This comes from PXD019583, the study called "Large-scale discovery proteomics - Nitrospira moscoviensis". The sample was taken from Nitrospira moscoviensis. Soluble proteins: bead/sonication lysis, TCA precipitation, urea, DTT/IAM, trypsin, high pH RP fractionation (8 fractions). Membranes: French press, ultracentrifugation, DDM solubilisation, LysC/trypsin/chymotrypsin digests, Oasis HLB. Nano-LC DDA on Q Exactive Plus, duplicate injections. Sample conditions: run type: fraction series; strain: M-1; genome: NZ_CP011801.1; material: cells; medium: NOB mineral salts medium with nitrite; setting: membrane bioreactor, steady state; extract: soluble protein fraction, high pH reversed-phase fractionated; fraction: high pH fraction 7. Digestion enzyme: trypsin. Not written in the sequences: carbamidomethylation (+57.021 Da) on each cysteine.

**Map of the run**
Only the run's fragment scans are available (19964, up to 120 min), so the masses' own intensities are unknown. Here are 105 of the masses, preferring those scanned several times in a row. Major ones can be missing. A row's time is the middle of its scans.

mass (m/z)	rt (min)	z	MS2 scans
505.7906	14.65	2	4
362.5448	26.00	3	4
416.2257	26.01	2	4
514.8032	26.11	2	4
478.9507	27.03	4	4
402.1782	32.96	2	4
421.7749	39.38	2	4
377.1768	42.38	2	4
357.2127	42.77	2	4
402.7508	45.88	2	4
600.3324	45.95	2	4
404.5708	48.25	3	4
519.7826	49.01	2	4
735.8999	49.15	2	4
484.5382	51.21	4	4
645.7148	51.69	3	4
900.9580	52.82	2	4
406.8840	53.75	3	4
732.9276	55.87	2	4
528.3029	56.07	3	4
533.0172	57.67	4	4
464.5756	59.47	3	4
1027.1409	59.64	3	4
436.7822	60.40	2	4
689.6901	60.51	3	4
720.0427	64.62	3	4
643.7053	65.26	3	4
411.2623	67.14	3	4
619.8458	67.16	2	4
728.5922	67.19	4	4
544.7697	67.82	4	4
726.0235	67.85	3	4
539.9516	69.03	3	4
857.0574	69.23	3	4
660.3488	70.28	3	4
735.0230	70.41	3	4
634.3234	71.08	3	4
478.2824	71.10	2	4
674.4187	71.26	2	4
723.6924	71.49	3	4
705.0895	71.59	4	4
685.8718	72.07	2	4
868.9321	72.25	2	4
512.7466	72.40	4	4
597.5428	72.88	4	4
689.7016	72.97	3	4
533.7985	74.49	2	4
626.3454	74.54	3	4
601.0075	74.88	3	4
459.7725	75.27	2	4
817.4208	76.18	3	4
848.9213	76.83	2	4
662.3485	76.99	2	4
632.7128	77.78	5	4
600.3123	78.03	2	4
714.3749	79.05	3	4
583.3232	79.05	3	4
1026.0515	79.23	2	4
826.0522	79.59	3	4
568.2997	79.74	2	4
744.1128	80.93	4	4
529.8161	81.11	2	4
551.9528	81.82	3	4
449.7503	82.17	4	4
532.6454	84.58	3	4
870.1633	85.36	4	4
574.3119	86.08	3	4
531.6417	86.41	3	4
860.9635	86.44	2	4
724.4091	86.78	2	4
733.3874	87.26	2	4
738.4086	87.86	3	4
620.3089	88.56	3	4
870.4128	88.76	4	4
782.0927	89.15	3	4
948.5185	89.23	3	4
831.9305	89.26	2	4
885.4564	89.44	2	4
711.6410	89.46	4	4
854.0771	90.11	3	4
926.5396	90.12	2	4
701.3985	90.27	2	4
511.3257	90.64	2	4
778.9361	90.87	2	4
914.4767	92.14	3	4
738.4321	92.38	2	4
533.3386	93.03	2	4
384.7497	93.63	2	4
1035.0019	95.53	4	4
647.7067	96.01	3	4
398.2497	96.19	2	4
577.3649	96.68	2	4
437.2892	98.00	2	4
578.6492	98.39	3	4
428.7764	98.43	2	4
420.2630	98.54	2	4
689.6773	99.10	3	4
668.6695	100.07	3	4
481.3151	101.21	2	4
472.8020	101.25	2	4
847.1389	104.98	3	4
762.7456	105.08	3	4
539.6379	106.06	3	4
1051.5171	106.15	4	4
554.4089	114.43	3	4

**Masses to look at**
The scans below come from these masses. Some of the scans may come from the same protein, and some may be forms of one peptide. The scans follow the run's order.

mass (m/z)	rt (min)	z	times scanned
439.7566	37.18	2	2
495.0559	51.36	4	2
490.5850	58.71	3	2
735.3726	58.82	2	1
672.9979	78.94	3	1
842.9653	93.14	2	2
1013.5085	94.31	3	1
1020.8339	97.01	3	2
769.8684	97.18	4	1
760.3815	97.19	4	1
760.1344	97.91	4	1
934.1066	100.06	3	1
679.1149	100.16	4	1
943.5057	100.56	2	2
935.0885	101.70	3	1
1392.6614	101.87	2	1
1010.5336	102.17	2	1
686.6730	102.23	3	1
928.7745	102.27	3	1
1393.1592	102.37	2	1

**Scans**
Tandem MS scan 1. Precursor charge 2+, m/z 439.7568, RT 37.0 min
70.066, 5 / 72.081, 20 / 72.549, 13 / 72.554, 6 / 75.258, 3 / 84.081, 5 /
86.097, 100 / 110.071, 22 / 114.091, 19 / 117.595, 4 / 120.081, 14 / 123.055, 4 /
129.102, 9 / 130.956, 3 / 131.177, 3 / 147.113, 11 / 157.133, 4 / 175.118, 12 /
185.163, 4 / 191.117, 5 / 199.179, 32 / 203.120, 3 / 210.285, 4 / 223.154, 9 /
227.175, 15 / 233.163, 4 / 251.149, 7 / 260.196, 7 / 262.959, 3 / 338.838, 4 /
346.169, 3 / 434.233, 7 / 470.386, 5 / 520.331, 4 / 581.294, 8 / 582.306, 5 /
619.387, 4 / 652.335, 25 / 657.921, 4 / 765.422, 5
Peptide: ILAFATSR (confident, 99%)
Protein: Putative RNA polymerase sigma factor (NITMOv2_1059, A0A0K2G976)
Peaks accounted for: imm. L/I (86.097), imm. F (120.081), y1 (175.118), a2 (199.179), b2 (227.175), y3-NH3 (346.169), y4 (434.233), y5 (581.294), y6 (652.335), y7 (765.422)

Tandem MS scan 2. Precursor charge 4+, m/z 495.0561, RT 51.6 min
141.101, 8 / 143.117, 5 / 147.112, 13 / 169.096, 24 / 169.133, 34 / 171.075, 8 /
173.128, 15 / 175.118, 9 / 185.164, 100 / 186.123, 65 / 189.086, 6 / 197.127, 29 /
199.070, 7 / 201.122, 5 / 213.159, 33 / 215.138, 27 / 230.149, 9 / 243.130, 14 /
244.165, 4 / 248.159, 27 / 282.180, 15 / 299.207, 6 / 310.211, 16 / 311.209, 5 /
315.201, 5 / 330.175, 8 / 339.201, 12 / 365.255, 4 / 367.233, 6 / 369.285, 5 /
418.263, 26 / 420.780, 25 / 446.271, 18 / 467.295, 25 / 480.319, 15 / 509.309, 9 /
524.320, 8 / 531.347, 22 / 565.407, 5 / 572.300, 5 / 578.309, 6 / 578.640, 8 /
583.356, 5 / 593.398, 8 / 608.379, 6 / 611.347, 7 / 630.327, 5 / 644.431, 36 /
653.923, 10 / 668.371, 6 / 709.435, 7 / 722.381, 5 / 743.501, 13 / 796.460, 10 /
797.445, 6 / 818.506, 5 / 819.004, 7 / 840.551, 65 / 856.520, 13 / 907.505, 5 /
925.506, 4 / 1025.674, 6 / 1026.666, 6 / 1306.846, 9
Peptide: VLESGGKPALGKPVLLGITK (confident, 99%)
Protein: DNA-directed RNA polymerase subunit beta' (rpoC, A0A0K2G9J9)
Peaks accounted for: int. PA-CO (141.101), y1 (147.112), int. PA (169.096), int. PV-CO (169.133), a2 (185.164), int. GK (186.123), int. PV (197.127), y4-NH3^2 (201.122), b2 (213.159), int. IT (215.138), y2-H2O (230.149), y2 (248.159), int. PAL (282.180), int. LGK (299.207), int. PVL (310.211), int. SGGK (330.175), int. PALG (339.201), y4 (418.263), y8^2 (420.780), int. PALGK (467.295), int. PVLLG (480.319), y5 (531.347), int. PVLLGI (593.398), y6 (644.431), y13^2 (653.923), y7 (743.501), y17^2 (818.506), y17^2+i (819.004), y8 (840.551), b18-H2O^2 (856.520), y10 (1025.674), y13 (1306.846)

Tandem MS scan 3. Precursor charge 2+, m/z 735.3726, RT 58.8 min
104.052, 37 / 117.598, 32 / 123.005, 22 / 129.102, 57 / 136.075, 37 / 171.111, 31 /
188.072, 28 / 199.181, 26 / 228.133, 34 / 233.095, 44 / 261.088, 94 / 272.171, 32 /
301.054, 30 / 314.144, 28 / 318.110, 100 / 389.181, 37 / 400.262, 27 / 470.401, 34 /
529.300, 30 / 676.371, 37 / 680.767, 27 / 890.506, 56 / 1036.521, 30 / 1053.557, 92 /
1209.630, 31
Peptide: MEGVYTLFEKPR (confident, 99%)
Protein: DNA-directed RNA polymerase subunit beta' (rpoC, A0A0K2G9J9)
Peaks accounted for: imm. M (104.052), imm. Y (136.075), a2 (233.095), b2 (261.088), y2 (272.171), b3 (318.110), y3 (400.262), y4 (529.300), y5 (676.371), y7 (890.506), y8-NH3 (1036.521), y8 (1053.557), y10 (1209.630)

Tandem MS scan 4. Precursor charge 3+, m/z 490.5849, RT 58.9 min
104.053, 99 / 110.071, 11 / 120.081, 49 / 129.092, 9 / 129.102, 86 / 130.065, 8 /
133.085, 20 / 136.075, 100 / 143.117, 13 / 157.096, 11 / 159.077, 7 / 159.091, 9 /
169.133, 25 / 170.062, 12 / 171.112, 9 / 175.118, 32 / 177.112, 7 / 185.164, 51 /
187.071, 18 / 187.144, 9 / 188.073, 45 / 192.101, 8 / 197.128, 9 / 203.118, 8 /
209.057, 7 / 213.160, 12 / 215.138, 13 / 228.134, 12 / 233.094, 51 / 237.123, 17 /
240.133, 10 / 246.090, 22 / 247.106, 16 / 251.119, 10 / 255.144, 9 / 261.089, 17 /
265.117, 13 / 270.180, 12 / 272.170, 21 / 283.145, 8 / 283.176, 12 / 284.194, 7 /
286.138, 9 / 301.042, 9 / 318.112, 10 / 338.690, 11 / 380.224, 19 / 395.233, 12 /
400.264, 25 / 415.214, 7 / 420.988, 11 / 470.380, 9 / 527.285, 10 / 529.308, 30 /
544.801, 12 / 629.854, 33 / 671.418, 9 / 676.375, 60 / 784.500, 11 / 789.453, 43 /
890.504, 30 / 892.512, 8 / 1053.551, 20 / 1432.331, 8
The same neutral mass as scan 3, in a different charge state and at about the same time. Shared peaks include that scan's b2, b3, y2, y3, y4, y5 and y7.
Peptide: MEGVYTLFEKPR (confident, 99%)
Protein: DNA-directed RNA polymerase subunit beta' (rpoC, A0A0K2G9J9)
Peaks accounted for: imm. M (104.053), imm. F (120.081), int. GV-CO (129.102), imm. Y (136.075), int. GV (157.096), int. EG-CO (159.077), y1 (175.118), int. EG (187.071), int. TL-CO (187.144), int. TL-H2O (197.128), int. TL (215.138), a2 (233.094), int. YT-CO (237.123), int. YT-H2O (247.106), y2-NH3 (255.144), b2 (261.089), int. YT (265.117), y2 (272.170), int. EGV (286.138), b3 (318.112), y5^2 (338.690), y6^2 (395.233), y3 (400.264), y8^2 (527.285), y4 (529.308), y5 (676.375), y6 (789.453), y7 (890.504)

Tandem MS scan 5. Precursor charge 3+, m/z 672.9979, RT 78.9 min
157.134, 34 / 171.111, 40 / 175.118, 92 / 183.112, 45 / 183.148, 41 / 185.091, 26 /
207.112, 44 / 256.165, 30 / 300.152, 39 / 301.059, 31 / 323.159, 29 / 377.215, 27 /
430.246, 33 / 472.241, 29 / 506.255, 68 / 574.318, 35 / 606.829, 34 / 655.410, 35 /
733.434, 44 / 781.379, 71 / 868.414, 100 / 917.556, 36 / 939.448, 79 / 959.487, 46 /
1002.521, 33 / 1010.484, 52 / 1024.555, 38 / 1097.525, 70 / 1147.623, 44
Peptide: AALTTDSFISAASFQETTR (confident, 99%)
Protein: DNA-directed RNA polymerase subunit beta' (rpoC, A0A0K2G9J9)
Peaks accounted for: y1 (175.118), b3 (256.165), y3 (377.215), y4 (506.255), y6 (781.379), y7 (868.414), y8 (939.448), y9 (1010.484), y10 (1097.525)

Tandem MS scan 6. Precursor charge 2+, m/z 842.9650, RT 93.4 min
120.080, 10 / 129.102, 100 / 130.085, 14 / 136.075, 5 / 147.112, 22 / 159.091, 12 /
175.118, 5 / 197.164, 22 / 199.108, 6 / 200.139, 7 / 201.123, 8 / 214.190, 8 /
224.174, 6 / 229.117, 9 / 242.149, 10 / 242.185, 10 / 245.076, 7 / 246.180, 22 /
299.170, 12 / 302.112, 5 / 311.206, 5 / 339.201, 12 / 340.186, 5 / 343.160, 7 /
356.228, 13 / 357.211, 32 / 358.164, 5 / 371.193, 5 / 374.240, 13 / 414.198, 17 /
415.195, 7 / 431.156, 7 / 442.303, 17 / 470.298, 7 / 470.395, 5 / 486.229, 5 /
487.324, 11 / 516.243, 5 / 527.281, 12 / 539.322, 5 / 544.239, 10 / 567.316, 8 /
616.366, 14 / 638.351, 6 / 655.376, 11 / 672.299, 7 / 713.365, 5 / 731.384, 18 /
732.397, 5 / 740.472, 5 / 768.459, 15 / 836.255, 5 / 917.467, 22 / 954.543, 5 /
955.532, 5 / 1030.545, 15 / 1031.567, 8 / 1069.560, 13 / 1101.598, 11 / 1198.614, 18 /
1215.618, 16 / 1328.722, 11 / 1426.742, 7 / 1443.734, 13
Peptide: KIDINALWDELQVK (confident, 99%)
Protein: DNA-directed RNA polymerase subunit beta' (rpoC, A0A0K2G9J9)
Peaks accounted for: y1-H2O (129.102), y1-NH3 (130.085), y1 (147.112), imm. W (159.091), int. ID-CO (201.123), a2 (214.190), b2-H2O (224.174), int. ID (229.117), int. LQ (242.149), b2 (242.185), int. DE (245.076), y2 (246.180), int. INA (299.170), int. WD (302.112), b3-H2O (339.201), b3-NH3 (340.186), int. DIN (343.160), y3-H2O (356.228), b3 (357.211), int. ELQ (371.193), y3 (374.240), int. DINA (414.198), int. LWD (415.195), int. WDE (431.156), a4 (442.303), b4 (470.298), y4 (487.324), int. LWDE (544.239), b5-NH3 (567.316), y5 (616.366), b6-NH3 (638.351), b6 (655.376), y12-H2O^2 (713.365), y6 (731.384), b7 (768.459), y7 (917.467), b8 (954.543), y8 (1030.545), b9 (1069.560), y9 (1101.598), b10 (1198.614), y10 (1215.618), y11 (1328.722), y12-NH3 (1426.742), y12 (1443.734)

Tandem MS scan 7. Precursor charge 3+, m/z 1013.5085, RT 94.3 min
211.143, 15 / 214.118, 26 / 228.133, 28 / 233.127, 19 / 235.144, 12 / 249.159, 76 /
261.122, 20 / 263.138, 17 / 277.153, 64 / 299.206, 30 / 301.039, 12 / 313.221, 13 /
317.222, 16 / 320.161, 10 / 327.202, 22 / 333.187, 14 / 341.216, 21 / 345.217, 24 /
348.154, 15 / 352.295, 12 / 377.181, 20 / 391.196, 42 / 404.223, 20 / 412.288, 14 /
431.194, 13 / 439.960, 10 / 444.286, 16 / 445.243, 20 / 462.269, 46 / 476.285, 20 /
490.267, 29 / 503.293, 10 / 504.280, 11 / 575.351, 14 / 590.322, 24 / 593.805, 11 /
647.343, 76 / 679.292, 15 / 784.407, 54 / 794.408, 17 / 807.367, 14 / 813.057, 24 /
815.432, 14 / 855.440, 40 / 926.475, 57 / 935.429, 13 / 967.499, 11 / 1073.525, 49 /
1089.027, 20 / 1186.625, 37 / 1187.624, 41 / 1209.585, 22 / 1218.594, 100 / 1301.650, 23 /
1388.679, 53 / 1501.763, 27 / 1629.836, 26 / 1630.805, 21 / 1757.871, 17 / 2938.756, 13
Peptide: IYVGGLPYSTTEQQLSDLFAAHGSVASAR (confident, 99%)
Protein: Putative RNA-binding protein RbpA (rbpA, A0A0K2GGK5)
Peaks accounted for: int. LP (211.143), int. VGG (214.118), int. GGL (228.133), int. PY-CO (233.127), int. YV-CO (235.144), a2 (249.159), int. PY (261.122), int. YV (263.138), b2 (277.153), int. YVG (320.161), int. VGGL (327.202), y3 (333.187), int. PYS (348.154), int. YVGG (377.181), y4 (404.223), a5 (462.269), b5 (490.267), y5 (503.293), y6 (590.322), y7 (647.343), int. PYSTTE (679.292), y8 (784.407), y9 (855.440), y10 (926.475), y12 (1186.625), y12+i (1187.624), y23-H2O^2 (1209.585), y23^2 (1218.594), y13 (1301.650), y14 (1388.679), y15 (1501.763), y16 (1629.836), y17 (1757.871)

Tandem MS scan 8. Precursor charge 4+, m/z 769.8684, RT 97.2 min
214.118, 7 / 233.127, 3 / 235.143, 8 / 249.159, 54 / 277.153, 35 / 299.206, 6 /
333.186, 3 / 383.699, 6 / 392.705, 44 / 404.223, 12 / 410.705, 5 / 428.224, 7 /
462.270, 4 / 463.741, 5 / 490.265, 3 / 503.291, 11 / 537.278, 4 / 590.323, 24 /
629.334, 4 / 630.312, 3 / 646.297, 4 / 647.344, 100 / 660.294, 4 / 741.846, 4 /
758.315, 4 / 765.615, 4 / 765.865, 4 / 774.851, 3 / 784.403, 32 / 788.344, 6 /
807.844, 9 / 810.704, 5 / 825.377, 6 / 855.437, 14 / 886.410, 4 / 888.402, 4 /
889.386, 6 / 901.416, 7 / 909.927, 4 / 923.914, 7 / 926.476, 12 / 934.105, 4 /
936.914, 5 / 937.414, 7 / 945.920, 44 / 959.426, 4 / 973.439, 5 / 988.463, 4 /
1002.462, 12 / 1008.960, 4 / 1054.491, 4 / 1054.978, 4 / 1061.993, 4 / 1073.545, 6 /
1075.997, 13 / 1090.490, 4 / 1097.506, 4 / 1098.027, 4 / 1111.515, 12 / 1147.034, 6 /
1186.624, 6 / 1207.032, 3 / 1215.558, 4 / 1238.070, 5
Relative to scan 7, this peptide measures about 37.94 Da heavier. Shared peaks include that scan's y4, y5, y6, y7, y8, y9, y10 and y12.
Peptide: IYVGGLPYSTTEQQLSDLFAAHGSVASAR, carrying a calcium ion in place of two protons (+37.947 Da) at an undetermined site (fairly confident, 90%)
Protein: Putative RNA-binding protein RbpA (rbpA, A0A0K2GGK5)
Peaks accounted for: int. VGG (214.118), a2 (249.159), b2 (277.153), y3 (333.186), y8-H2O^2 (383.699), y8^2 (392.705), y4 (404.223), y9^2 (428.224), a5 (462.270), y10^2 (463.741), b5 (490.265), y5 (503.291), y11^2 (537.278), y6 (590.323), y7-H2O (629.334), y7-NH3 (630.312), y7 (647.344), p-NH3^4 (765.615), p-NH3^4+i (765.865), y8 (784.403), y23^3 (825.377), y9 (855.437), y10 (926.476), y27^3 (934.105), y28^3 (988.463), y20-H2O^2 (1054.978), y11 (1073.545), y12 (1186.624), b22^2 (1215.558)

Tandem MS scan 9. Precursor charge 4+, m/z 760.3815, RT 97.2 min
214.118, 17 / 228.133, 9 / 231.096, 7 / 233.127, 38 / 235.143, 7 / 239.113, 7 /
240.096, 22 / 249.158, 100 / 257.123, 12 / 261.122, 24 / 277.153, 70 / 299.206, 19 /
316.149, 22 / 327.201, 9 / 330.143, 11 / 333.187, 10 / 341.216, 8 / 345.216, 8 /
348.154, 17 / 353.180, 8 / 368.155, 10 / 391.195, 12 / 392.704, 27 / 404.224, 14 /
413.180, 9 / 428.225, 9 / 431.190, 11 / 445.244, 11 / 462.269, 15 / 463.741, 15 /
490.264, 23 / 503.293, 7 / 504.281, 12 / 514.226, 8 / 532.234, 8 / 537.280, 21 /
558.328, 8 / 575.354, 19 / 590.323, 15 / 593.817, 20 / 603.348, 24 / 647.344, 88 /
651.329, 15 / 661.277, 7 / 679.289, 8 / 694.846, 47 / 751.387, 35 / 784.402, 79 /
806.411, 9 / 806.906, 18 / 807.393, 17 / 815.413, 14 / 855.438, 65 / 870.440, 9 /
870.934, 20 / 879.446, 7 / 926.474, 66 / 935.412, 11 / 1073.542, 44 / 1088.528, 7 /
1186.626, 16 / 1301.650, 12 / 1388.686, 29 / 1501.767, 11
Same neutral mass as scan 7, in a different charge state, but 3 min later. The peaks in common include that scan's y7, y8, y9, y10, y12, y13, y14 and y15.
Peptide: IYVGGLPYSTTEQQLSDLFAAHGSVASAR (confident, 99%)
Protein: Putative RNA-binding protein RbpA (rbpA, A0A0K2GGK5)
Peaks accounted for: int. VGG (214.118), int. GGL (228.133), int. TE (231.096), int. PY-CO (233.127), a2 (249.158), int. QQ (257.123), int. PY (261.122), b2 (277.153), int. LSD (316.149), int. VGGL (327.201), int. PYS-H2O (330.143), y3 (333.187), int. PYS (348.154), y8^2 (392.704), y4 (404.224), y9^2 (428.225), a5 (462.269), y10^2 (463.741), b5 (490.264), y5 (503.293), y11^2 (537.280), a6 (575.354), y6 (590.323), y12^2 (593.817), b6 (603.348), y7 (647.344), y13^2 (651.329), int. PYSTTE (679.289), y14^2 (694.846), y15^2 (751.387), y8 (784.402), y16-H2O^2 (806.411), y16-NH3^2 (806.906), y16^2 (815.413), y9 (855.438), y17-H2O^2 (870.440), y17-NH3^2 (870.934), y17^2 (879.446), y10 (926.474), y11 (1073.542), y21^2 (1088.528), y12 (1186.626), y13 (1301.650), y14 (1388.686), y15 (1501.767)

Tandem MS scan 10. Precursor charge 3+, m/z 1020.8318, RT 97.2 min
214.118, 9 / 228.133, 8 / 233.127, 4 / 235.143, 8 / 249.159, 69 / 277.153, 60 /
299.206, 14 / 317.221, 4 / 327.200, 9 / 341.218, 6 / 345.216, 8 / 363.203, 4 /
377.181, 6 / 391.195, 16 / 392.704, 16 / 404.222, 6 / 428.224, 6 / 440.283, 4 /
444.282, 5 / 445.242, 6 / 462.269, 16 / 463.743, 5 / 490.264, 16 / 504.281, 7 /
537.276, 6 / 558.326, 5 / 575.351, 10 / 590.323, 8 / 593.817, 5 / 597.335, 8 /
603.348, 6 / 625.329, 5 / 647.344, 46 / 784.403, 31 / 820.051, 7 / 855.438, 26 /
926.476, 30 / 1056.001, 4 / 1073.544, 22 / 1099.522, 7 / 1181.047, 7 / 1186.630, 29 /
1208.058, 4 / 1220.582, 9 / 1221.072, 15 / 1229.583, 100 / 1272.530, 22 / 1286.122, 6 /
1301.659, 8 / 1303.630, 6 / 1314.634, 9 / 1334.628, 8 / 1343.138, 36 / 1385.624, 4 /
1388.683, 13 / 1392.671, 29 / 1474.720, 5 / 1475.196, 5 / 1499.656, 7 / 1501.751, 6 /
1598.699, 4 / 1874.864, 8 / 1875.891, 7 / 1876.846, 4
Against scan 7, the neutral mass is about 21.97 Da heavier. The peaks in common include scan 7's y6, y7, y8, y9, y10, y12, y13 and y14. Moved by the same mass, divided by the ion's charge: scan 7's y23^2 to 1229.583.
Peptide: IYVGGLPYSTTEQQLSDLFAAHGSVASAR plus a sodium ion in place of a proton (+21.982 Da), site not determined (fairly confident, 90%)
Protein: Putative RNA-binding protein RbpA (rbpA, A0A0K2GGK5)
Peaks accounted for: int. VGG (214.118), int. GGL (228.133), a2 (249.159), b2 (277.153), int. VGGL (327.200), int. YVGG (377.181), y8^2 (392.704), y4 (404.222), y9^2 (428.224), a5 (462.269), y10^2 (463.743), b5 (490.264), y11^2 (537.276), a6 (575.351), y6 (590.323), y12^2 (593.817), b6 (603.348), y7 (647.344), y8 (784.403), y9 (855.438), y10 (926.476), y20^2 (1056.001), y11 (1073.544), y21^2 (1099.522), y22^2 (1181.047), y12 (1186.630), y23-H2O^2 (1220.582), y23-NH3^2 (1221.072), y23^2 (1229.583), y24^2 (1286.122), y13 (1301.659), y25^2 (1314.634), y26-NH3^2 (1334.628), y26^2 (1343.138), y14 (1388.683), y27^2 (1392.671), b17 (1874.864)

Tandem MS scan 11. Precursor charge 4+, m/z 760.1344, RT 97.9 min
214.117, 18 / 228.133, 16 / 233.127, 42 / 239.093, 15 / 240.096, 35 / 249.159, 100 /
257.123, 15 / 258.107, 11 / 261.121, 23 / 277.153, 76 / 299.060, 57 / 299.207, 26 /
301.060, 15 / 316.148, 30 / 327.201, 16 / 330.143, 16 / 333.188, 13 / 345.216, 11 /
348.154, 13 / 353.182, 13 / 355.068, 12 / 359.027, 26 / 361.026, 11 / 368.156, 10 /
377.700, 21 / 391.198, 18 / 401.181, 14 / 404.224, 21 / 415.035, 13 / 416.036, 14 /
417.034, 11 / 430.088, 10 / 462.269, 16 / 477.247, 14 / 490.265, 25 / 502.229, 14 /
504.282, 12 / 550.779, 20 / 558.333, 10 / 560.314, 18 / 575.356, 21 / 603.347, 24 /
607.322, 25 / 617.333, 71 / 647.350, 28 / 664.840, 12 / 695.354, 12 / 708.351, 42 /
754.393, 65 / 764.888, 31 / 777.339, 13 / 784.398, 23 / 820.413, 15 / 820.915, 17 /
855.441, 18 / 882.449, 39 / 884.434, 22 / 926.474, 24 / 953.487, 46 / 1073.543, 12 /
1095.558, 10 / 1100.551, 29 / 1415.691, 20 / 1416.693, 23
Peptide: IYVGGLPYSATEQQLSDLFAQHGGVASAR as its M+2 isotope (confident, 98%)
Protein: a variant or close relative of Putative RNA-binding protein RbpA (rbpA, A0A0K2GGK5)
Peaks accounted for: int. VGG (214.117), int. GGL (228.133), int. PY-CO (233.127), int. EQ-H2O (240.096), a2 (249.159), int. QQ (257.123), int. EQ (258.107), int. PY (261.121), b2 (277.153), int. LSD (316.148), int. VGGL (327.201), int. PYS-H2O (330.143), y3 (333.188), int. PYS (348.154), y8^2 (377.700), y4 (404.224), a5 (462.269), y10^2 (477.247), b5 (490.265), y11^2 (550.779), y6 (560.314), a6 (575.356), b6 (603.347), y12^2 (607.322), y7 (617.333), y13^2 (664.840), y14^2 (708.351), y8 (754.393), y15^2 (764.888), y16-NH3^2 (820.413), y16-NH3^2+i (820.915), y9 (882.449), y17-NH3^2 (884.434), y10 (953.487), y11 (1100.551), y14 (1415.691), y14+i (1416.693)

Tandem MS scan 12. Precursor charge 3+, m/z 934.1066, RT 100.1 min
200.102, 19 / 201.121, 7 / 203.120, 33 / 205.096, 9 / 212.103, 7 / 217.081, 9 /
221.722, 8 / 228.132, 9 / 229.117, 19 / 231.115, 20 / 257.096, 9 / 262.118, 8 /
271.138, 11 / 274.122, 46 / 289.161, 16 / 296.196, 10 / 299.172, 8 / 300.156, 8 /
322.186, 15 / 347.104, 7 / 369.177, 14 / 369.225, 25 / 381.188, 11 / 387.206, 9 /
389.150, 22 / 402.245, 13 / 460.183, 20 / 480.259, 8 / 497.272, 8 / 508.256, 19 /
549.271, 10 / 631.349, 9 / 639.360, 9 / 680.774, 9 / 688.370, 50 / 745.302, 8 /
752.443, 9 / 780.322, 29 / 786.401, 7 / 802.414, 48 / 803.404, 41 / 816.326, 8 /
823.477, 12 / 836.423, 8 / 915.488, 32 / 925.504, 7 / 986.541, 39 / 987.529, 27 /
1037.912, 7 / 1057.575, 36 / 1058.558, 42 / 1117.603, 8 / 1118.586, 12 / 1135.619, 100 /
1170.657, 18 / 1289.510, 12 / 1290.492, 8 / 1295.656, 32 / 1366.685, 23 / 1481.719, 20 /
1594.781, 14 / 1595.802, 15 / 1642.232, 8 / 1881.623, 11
Peptide: GFGFVEM(ox)SSDSEAQAAIAALNGTQLGGR (fairly confident, 90%)
Protein: Putative RNA-binding protein RbpA (rbpA, A0A0K2GGK5)
Peaks accounted for: b2 (205.096), int. LGG (228.132), b3 (262.118), int. AQA (271.138), y3 (289.161), int. ALN (299.172), y4 (402.245), a5 (480.259), b5 (508.256), y6 (631.349), y7 (688.370), y8 (802.414), y9 (915.488), y10 (986.541), y11 (1057.575), y12 (1170.657)

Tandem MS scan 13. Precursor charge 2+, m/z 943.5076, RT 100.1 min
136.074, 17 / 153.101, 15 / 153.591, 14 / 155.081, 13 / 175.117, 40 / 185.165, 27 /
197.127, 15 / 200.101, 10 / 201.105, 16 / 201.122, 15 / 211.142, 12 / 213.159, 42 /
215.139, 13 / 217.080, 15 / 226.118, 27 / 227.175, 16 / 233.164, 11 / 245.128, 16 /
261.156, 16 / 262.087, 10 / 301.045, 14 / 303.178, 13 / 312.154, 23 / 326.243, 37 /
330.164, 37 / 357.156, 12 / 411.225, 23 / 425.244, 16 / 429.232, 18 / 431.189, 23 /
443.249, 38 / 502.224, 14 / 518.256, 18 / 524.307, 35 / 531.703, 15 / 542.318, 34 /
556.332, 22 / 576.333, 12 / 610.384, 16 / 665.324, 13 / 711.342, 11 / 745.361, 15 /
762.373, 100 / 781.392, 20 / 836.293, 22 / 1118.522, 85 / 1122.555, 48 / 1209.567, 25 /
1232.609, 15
Peptide: VLLSEILPAGMPFAN(deam)ANK (leaning, 70%) or VLLSEILPAGMPFANAN(deam)K (doubtful, 15%) or other (doubtful, 15%)
Protein: DNA-directed RNA polymerase subunit beta' (rpoC, A0A0K2G9J9), if the peptide is right
Peaks accounted for, taking the likeliest candidate: a2 (185.165), b2 (213.159), int. PAG (226.118), y2 (261.156), int. LSE-H2O (312.154), b3 (326.243), int. LSE (330.164), int. PAGM (357.156), int. PFAN(deam) (431.189), int. LLSE (443.249), y5 (518.256), b5-H2O (524.307), b5 (542.318), y6 (665.324), y7 (762.373), y11 (1118.522)

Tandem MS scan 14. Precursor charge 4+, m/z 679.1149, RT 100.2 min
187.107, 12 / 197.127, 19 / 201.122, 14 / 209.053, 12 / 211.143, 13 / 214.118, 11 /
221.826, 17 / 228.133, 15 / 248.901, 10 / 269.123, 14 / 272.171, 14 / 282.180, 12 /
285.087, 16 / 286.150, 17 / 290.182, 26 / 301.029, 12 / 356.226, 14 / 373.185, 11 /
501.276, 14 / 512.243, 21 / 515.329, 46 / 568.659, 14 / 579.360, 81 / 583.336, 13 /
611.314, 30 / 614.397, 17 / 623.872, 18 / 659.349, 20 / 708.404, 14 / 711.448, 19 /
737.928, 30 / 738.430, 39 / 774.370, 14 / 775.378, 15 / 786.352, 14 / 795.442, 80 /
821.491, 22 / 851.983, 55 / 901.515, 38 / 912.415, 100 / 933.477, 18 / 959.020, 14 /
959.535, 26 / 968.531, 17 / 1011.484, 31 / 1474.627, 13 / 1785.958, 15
Peptide: ERPEVWDVLDEVIREHPVLLNR (confident, 99%)
Protein: DNA-directed RNA polymerase subunit beta' (rpoC, A0A0K2G9J9)
Peaks accounted for: int. PV (197.127), int. LN (228.133), b2-NH3 (269.123), b2 (286.150), y6^2 (356.226), b4 (512.243), y4 (515.329), b5 (611.314), y5 (614.397), y10^2 (623.872), y6 (711.448), y12^2 (737.928), y12^2+i (738.430), y13^2 (795.442), y14^2 (851.983), y15^2 (901.515), b7 (912.415), b15^2 (933.477), y16^2 (959.020), y8-H2O (959.535), b8 (1011.484)

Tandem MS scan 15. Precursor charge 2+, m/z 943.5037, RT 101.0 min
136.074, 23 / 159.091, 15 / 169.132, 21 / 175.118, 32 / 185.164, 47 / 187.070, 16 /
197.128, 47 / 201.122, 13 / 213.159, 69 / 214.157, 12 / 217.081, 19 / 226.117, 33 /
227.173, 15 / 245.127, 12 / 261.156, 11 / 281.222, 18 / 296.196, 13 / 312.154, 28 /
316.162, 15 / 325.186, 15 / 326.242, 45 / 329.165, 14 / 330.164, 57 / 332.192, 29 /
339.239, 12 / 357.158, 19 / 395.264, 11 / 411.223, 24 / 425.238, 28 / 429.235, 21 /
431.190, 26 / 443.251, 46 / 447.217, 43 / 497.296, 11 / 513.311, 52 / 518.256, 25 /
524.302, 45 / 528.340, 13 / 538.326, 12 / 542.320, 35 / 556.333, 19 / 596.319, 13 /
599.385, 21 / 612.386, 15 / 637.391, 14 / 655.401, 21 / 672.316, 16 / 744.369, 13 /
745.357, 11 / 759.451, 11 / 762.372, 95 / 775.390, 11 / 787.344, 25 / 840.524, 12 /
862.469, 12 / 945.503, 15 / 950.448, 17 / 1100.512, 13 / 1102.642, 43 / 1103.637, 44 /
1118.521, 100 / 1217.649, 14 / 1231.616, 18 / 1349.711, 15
Peptide: VLLSEILPAGMPFAN(deam)ANK (confident, 98%)
Protein: DNA-directed RNA polymerase subunit beta' (rpoC, A0A0K2G9J9)
Peaks accounted for: a2 (185.164), b2 (213.159), int. PAG (226.117), y2 (261.156), int. LSE-H2O (312.154), b3 (326.242), int. LSE (330.164), y3 (332.192), int. PAGM (357.158), b4-H2O (395.264), int. PFAN(deam) (431.190), int. LLSE (443.251), y4 (447.217), y5 (518.256), b5-H2O (524.302), b5 (542.320), b6-H2O (637.391), b6 (655.401), y7-NH3 (745.357), y7 (762.372), y9 (950.448), y11 (1118.521), y12 (1231.616)

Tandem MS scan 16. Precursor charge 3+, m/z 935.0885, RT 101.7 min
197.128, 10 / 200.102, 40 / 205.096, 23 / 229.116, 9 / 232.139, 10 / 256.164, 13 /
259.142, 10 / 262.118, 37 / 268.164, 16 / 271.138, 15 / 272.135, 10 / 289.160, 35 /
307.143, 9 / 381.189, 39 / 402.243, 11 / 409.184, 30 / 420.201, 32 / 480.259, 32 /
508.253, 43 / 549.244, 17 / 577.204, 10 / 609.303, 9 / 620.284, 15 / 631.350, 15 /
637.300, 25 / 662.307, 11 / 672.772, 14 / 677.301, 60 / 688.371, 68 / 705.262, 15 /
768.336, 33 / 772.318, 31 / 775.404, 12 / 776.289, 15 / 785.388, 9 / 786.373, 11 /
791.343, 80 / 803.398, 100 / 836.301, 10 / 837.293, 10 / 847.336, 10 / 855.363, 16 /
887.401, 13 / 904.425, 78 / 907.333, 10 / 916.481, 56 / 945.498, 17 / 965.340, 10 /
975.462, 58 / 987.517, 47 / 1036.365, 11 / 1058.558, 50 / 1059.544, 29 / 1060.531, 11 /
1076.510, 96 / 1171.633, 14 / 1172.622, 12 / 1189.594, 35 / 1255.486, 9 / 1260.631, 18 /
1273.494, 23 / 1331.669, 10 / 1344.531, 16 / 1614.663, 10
Peptide: GFGFVEMSSDSEAQAAITALNGAEMGGR (confident, 99%)
Protein: a variant or close relative of Putative RNA-binding protein RbpA (rbpA, A0A0K2GGK5)
Peaks accounted for: int. AQ (200.102), b2 (205.096), int. VE (229.116), y2 (232.139), int. AAI (256.164), b3 (262.118), int. AQA (271.138), y3-NH3 (272.135), y3 (289.160), a4 (381.189), b4 (409.184), y4 (420.201), a5 (480.259), b5 (508.253), y5 (549.244), a6 (609.303), y6 (620.284), b6 (637.300), y7 (677.301), b7 (768.336), y8 (791.343), b8 (855.363), y9-NH3 (887.401), y9 (904.425), y10 (975.462), y11 (1076.510), y12 (1189.594), b12-H2O (1255.486), y13 (1260.631), b12 (1273.494), y14 (1331.669), b13 (1344.531), b16 (1614.663)

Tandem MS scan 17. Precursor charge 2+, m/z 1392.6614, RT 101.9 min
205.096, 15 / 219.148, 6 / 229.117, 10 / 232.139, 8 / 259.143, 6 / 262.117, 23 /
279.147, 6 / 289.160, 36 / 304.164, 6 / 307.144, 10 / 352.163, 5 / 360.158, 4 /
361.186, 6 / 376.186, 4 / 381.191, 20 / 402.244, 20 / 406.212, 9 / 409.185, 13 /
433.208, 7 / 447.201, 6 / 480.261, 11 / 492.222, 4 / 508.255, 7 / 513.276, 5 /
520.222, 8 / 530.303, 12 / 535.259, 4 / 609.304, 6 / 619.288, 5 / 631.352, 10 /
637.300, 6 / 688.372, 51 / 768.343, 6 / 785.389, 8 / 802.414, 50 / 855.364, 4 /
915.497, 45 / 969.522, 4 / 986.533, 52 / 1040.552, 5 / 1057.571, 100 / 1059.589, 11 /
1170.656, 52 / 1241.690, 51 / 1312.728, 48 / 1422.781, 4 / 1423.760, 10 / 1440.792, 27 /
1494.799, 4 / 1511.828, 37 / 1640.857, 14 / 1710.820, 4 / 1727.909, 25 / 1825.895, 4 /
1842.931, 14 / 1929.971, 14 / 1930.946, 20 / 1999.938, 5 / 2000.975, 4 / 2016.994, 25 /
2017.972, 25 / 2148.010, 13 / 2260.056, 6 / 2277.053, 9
Relative to scan 12, the neutral mass is about 15.99 Da lighter. Shared peaks include scan 12's y4, y6, y7, y8, y9, y10, y11 and y12.
Peptide: GFGFVEMSSDSEAQAAIAALNGTQLGGR (confident, 99%)
Protein: Putative RNA-binding protein RbpA (rbpA, A0A0K2GGK5)
Peaks accounted for: b2 (205.096), int. VE (229.117), y2 (232.139), b3 (262.117), y3 (289.160), int. GFV (304.164), int. FGF (352.163), int. VEM (360.158), int. FVE (376.186), a4 (381.191), y4 (402.244), b4 (409.185), int. GFVE (433.208), a5 (480.261), b5 (508.255), y5-NH3 (513.276), y5 (530.303), a6 (609.304), b6-H2O (619.288), y6 (631.352), b6 (637.300), y7 (688.372), b7 (768.343), y8-NH3 (785.389), y8 (802.414), b8 (855.364), y9 (915.497), y10 (986.533), y11-NH3 (1040.552), y11 (1057.571), y12 (1170.656), y13 (1241.690), y14 (1312.728), y15-H2O (1422.781), y15-NH3 (1423.760), y15 (1440.792), y16-NH3 (1494.799), y16 (1511.828), y17 (1640.857), y18 (1727.909), y19-NH3 (1825.895), y19 (1842.931), y20 (1929.971), y21 (2016.994), y22 (2148.010), y23-NH3 (2260.056), y23 (2277.053)

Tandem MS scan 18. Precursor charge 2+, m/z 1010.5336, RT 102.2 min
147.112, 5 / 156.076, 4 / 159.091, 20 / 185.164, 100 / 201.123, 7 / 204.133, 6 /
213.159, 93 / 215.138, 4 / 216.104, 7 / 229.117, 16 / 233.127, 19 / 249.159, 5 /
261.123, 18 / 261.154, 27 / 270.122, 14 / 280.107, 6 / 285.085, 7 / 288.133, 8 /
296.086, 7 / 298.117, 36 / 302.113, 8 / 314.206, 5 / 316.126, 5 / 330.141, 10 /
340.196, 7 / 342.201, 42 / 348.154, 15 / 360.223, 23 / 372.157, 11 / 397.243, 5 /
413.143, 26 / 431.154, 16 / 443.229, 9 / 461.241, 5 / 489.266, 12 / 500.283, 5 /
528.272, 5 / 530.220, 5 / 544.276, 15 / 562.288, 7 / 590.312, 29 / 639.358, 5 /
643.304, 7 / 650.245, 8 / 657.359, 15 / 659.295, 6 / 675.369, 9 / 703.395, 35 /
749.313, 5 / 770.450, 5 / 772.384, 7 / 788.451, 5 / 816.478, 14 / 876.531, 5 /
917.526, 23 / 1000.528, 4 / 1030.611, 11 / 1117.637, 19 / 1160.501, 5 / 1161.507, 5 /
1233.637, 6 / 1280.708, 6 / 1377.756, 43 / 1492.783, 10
Peptide: LVEWDPYSLTILTEVGGK (confident, 99%)
Protein: DNA-directed RNA polymerase subunit beta' (rpoC, A0A0K2G9J9)
Peaks accounted for: y1 (147.112), imm. W (159.091), a2 (185.164), int. SL (201.123), y2 (204.133), b2 (213.159), int. LT (215.138), int. VE (229.117), int. PY-CO (233.127), int. PY (261.123), y3 (261.154), int. EW-CO (288.133), int. EW-H2O (298.117), int. WD (302.113), a3 (314.206), int. EW (316.126), int. PYS-H2O (330.141), b3 (342.201), int. PYS (348.154), y4 (360.223), int. EWD-H2O (413.143), int. EWD (431.154), y5 (489.266), int. VEWD (530.220), int. PYSLT (562.288), y6 (590.312), b5 (643.304), int. PYSLTI (675.369), y7 (703.395), y8 (816.478), y9 (917.526), y10 (1030.611), y11 (1117.637), y12 (1280.708), y13 (1377.756), y14 (1492.783)

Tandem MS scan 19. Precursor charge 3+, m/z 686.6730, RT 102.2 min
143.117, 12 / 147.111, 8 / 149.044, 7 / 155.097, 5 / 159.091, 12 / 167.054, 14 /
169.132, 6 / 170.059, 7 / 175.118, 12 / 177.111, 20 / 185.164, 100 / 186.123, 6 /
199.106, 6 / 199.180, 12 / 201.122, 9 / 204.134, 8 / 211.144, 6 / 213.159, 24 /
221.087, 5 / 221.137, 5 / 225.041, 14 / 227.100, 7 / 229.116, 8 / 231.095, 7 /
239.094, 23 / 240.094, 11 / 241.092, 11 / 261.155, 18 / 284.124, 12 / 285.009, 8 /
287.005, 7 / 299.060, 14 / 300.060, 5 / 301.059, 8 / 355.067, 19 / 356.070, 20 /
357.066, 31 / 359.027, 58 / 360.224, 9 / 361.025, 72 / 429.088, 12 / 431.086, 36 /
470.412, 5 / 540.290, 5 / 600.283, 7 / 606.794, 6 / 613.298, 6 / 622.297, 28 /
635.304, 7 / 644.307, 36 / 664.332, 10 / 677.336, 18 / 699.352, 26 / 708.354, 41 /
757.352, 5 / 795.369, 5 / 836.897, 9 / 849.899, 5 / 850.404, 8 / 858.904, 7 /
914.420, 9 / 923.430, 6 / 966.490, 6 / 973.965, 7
Peptide: LVEWDPYSLTILTEVGGK + a calcium ion in place of two protons (+37.947 Da) (site open) (tentative, 40%) or other (tentative, 60%)
Protein: DNA-directed RNA polymerase subunit beta' (rpoC, A0A0K2G9J9), if the peptide is right
Peaks accounted for: y1 (147.111), imm. W (159.091), a2 (185.164), y2-H2O (186.123), y2 (204.134), b2 (213.159), y3 (261.155), y4 (360.224), y13-H2O^2 (699.352), y13^2 (708.354), y14-NH3^2 (757.352), y15-H2O^2 (849.899), y15-NH3^2 (850.404), y15^2 (858.904), y16-H2O^2 (914.420), y16^2 (923.430)

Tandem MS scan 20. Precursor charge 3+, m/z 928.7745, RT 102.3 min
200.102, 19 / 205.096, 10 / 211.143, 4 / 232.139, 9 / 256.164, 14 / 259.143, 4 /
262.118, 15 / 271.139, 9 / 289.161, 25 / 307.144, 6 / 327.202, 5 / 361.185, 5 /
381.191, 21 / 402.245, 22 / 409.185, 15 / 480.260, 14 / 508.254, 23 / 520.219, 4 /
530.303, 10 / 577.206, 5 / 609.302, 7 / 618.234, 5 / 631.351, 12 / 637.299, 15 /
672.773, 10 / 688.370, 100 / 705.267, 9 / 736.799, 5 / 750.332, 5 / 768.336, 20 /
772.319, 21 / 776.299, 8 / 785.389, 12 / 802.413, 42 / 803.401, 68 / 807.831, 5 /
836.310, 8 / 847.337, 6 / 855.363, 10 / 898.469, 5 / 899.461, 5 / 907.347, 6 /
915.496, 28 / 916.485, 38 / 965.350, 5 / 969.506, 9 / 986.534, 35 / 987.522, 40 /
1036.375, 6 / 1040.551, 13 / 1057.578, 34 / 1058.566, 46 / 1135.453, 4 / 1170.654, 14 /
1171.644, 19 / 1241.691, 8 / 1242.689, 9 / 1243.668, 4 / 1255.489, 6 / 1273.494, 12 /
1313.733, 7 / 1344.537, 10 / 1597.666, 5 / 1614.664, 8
The same neutral mass as scan 17, at another charge and at about the same time. Recurring here: scan 17's y6, y7, y8, y9, y10, y11, y12 and y13.
Peptide: GFGFVEMSSDSEAQAAIAALNGTQLGGR (confident, 99%)
Protein: Putative RNA-binding protein RbpA (rbpA, A0A0K2GGK5)
Peaks accounted for: int. AQ (200.102), b2 (205.096), y2 (232.139), int. AAI (256.164), b3 (262.118), int. AQA (271.139), y3 (289.161), int. AAIA (327.202), a4 (381.191), y4 (402.245), b4 (409.185), a5 (480.260), b5 (508.254), y5 (530.303), a6 (609.302), y6 (631.351), b6 (637.299), y7 (688.370), b7-H2O (750.332), b7 (768.336), y8-NH3 (785.389), y8 (802.413), b8 (855.363), y9-NH3 (898.469), y9 (915.496), y10-NH3 (969.506), y10 (986.534), y11-NH3 (1040.551), y11 (1057.578), y12 (1170.654), y13 (1241.691), y13+i (1242.689), b12-H2O (1255.489), b12 (1273.494), b13 (1344.537), b16 (1614.664)

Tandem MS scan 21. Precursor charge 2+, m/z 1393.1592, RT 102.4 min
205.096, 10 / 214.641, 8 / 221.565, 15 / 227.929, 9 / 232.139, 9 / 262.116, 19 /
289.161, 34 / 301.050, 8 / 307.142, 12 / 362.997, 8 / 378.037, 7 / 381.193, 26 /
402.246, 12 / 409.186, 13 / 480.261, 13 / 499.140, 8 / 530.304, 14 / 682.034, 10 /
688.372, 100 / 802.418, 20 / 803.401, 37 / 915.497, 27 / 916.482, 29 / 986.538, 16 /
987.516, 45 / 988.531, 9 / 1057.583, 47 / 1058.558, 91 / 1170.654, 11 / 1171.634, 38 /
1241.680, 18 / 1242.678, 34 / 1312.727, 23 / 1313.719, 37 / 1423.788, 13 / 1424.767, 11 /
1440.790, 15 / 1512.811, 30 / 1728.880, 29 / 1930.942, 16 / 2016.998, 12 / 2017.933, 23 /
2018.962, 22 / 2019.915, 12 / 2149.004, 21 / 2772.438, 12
Compared with scan 17, this peptide measures about 1.00 Da heavier. The peaks in common include that scan's b2, b3, b4, y2, y3, y4, y5 and y7. Shifted by that mass: scan 17's y8 to 803.401, y9 to 916.482, y10 to 987.516, y11 to 1058.558, y12 to 1171.634.
Peptide: GFGFVEMSSDSEAQAAIAALN(deam)GTQLGGR (confident, 98%)
Protein: Putative RNA-binding protein RbpA (rbpA, A0A0K2GGK5)
Peaks accounted for: b2 (205.096), y2 (232.139), b3 (262.116), y3 (289.161), a4 (381.193), y4 (402.246), b4 (409.186), y5 (530.304), y7 (688.372), y8 (803.401), y9 (916.482), y10 (987.516), y11 (1058.558), y12 (1171.634), y13 (1242.678), y14 (1313.719), y16 (1512.811), y18 (1728.880), y20 (1930.942), y22 (2149.004)

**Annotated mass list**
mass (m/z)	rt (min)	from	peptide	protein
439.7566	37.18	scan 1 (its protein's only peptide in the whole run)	ILAFATSR	Putative RNA polymerase sigma factor (A0A0K2G976) (rests on one peptide)
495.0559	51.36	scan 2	VLESGGKPALGKPVLLGITK	rpoC
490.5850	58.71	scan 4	MEGVYTLFEKPR	rpoC
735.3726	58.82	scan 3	MEGVYTLFEKPR	rpoC
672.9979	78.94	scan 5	AALTTDSFISAASFQETTR	rpoC
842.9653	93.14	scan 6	KIDINALWDELQVK	rpoC
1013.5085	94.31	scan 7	IYVGGLPYSTTEQQLSDLFAAHGSVASAR	rbpA
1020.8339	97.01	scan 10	IYVGGLPYSTTEQQLSDLFAAHGSVASAR, carrying a sodium ion in place of a proton (+21.982 Da) at an undetermined site	rbpA
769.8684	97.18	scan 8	IYVGGLPYSTTEQQLSDLFAAHGSVASAR + a calcium ion in place of two protons (+37.947 Da) (site open)	rbpA
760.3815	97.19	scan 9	IYVGGLPYSTTEQQLSDLFAAHGSVASAR	rbpA
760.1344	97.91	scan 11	IYVGGLPYSATEQQLSDLFAQHGGVASAR as its M+2 isotope	a variant or close relative of rbpA
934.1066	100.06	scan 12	GFGFVEM(ox)SSDSEAQAAIAALNGTQLGGR	rbpA
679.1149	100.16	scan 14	ERPEVWDVLDEVIREHPVLLNR	rpoC
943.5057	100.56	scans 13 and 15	VLLSEILPAGMPFAN(deam)ANK	rpoC
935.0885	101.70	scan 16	GFGFVEMSSDSEAQAAITALNGAEMGGR	a variant or close relative of rbpA
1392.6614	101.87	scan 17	GFGFVEMSSDSEAQAAIAALNGTQLGGR	rbpA
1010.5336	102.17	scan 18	LVEWDPYSLTILTEVGGK	rpoC
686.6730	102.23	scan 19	LVEWDPYSLTILTEVGGK + a calcium ion in place of two protons (+37.947 Da) (site open) (only a guess)	rpoC, if the peptide is right
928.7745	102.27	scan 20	GFGFVEMSSDSEAQAAIAALNGTQLGGR	rbpA
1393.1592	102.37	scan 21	GFGFVEMSSDSEAQAAIAALN(deam)GTQLGGR	rbpA

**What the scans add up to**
- Scans 2, 3, 4, 5, 6, 14, 15 and 18: 7 peptides of DNA-directed RNA polymerase subunit beta' (rpoC, A0A0K2G9J9). These scans cover residues 1-12, 192-205, 405-426, 565-582, 1011-1028 and 1281-1319 of its 1395 residues. Scans 13 and 19 may belong here too.
- Scans 7, 8, 9, 10, 11, 12, 16, 17, 20 and 21: 4 peptides of Putative RNA-binding protein RbpA (rbpA, A0A0K2GGK5) or of its close relatives.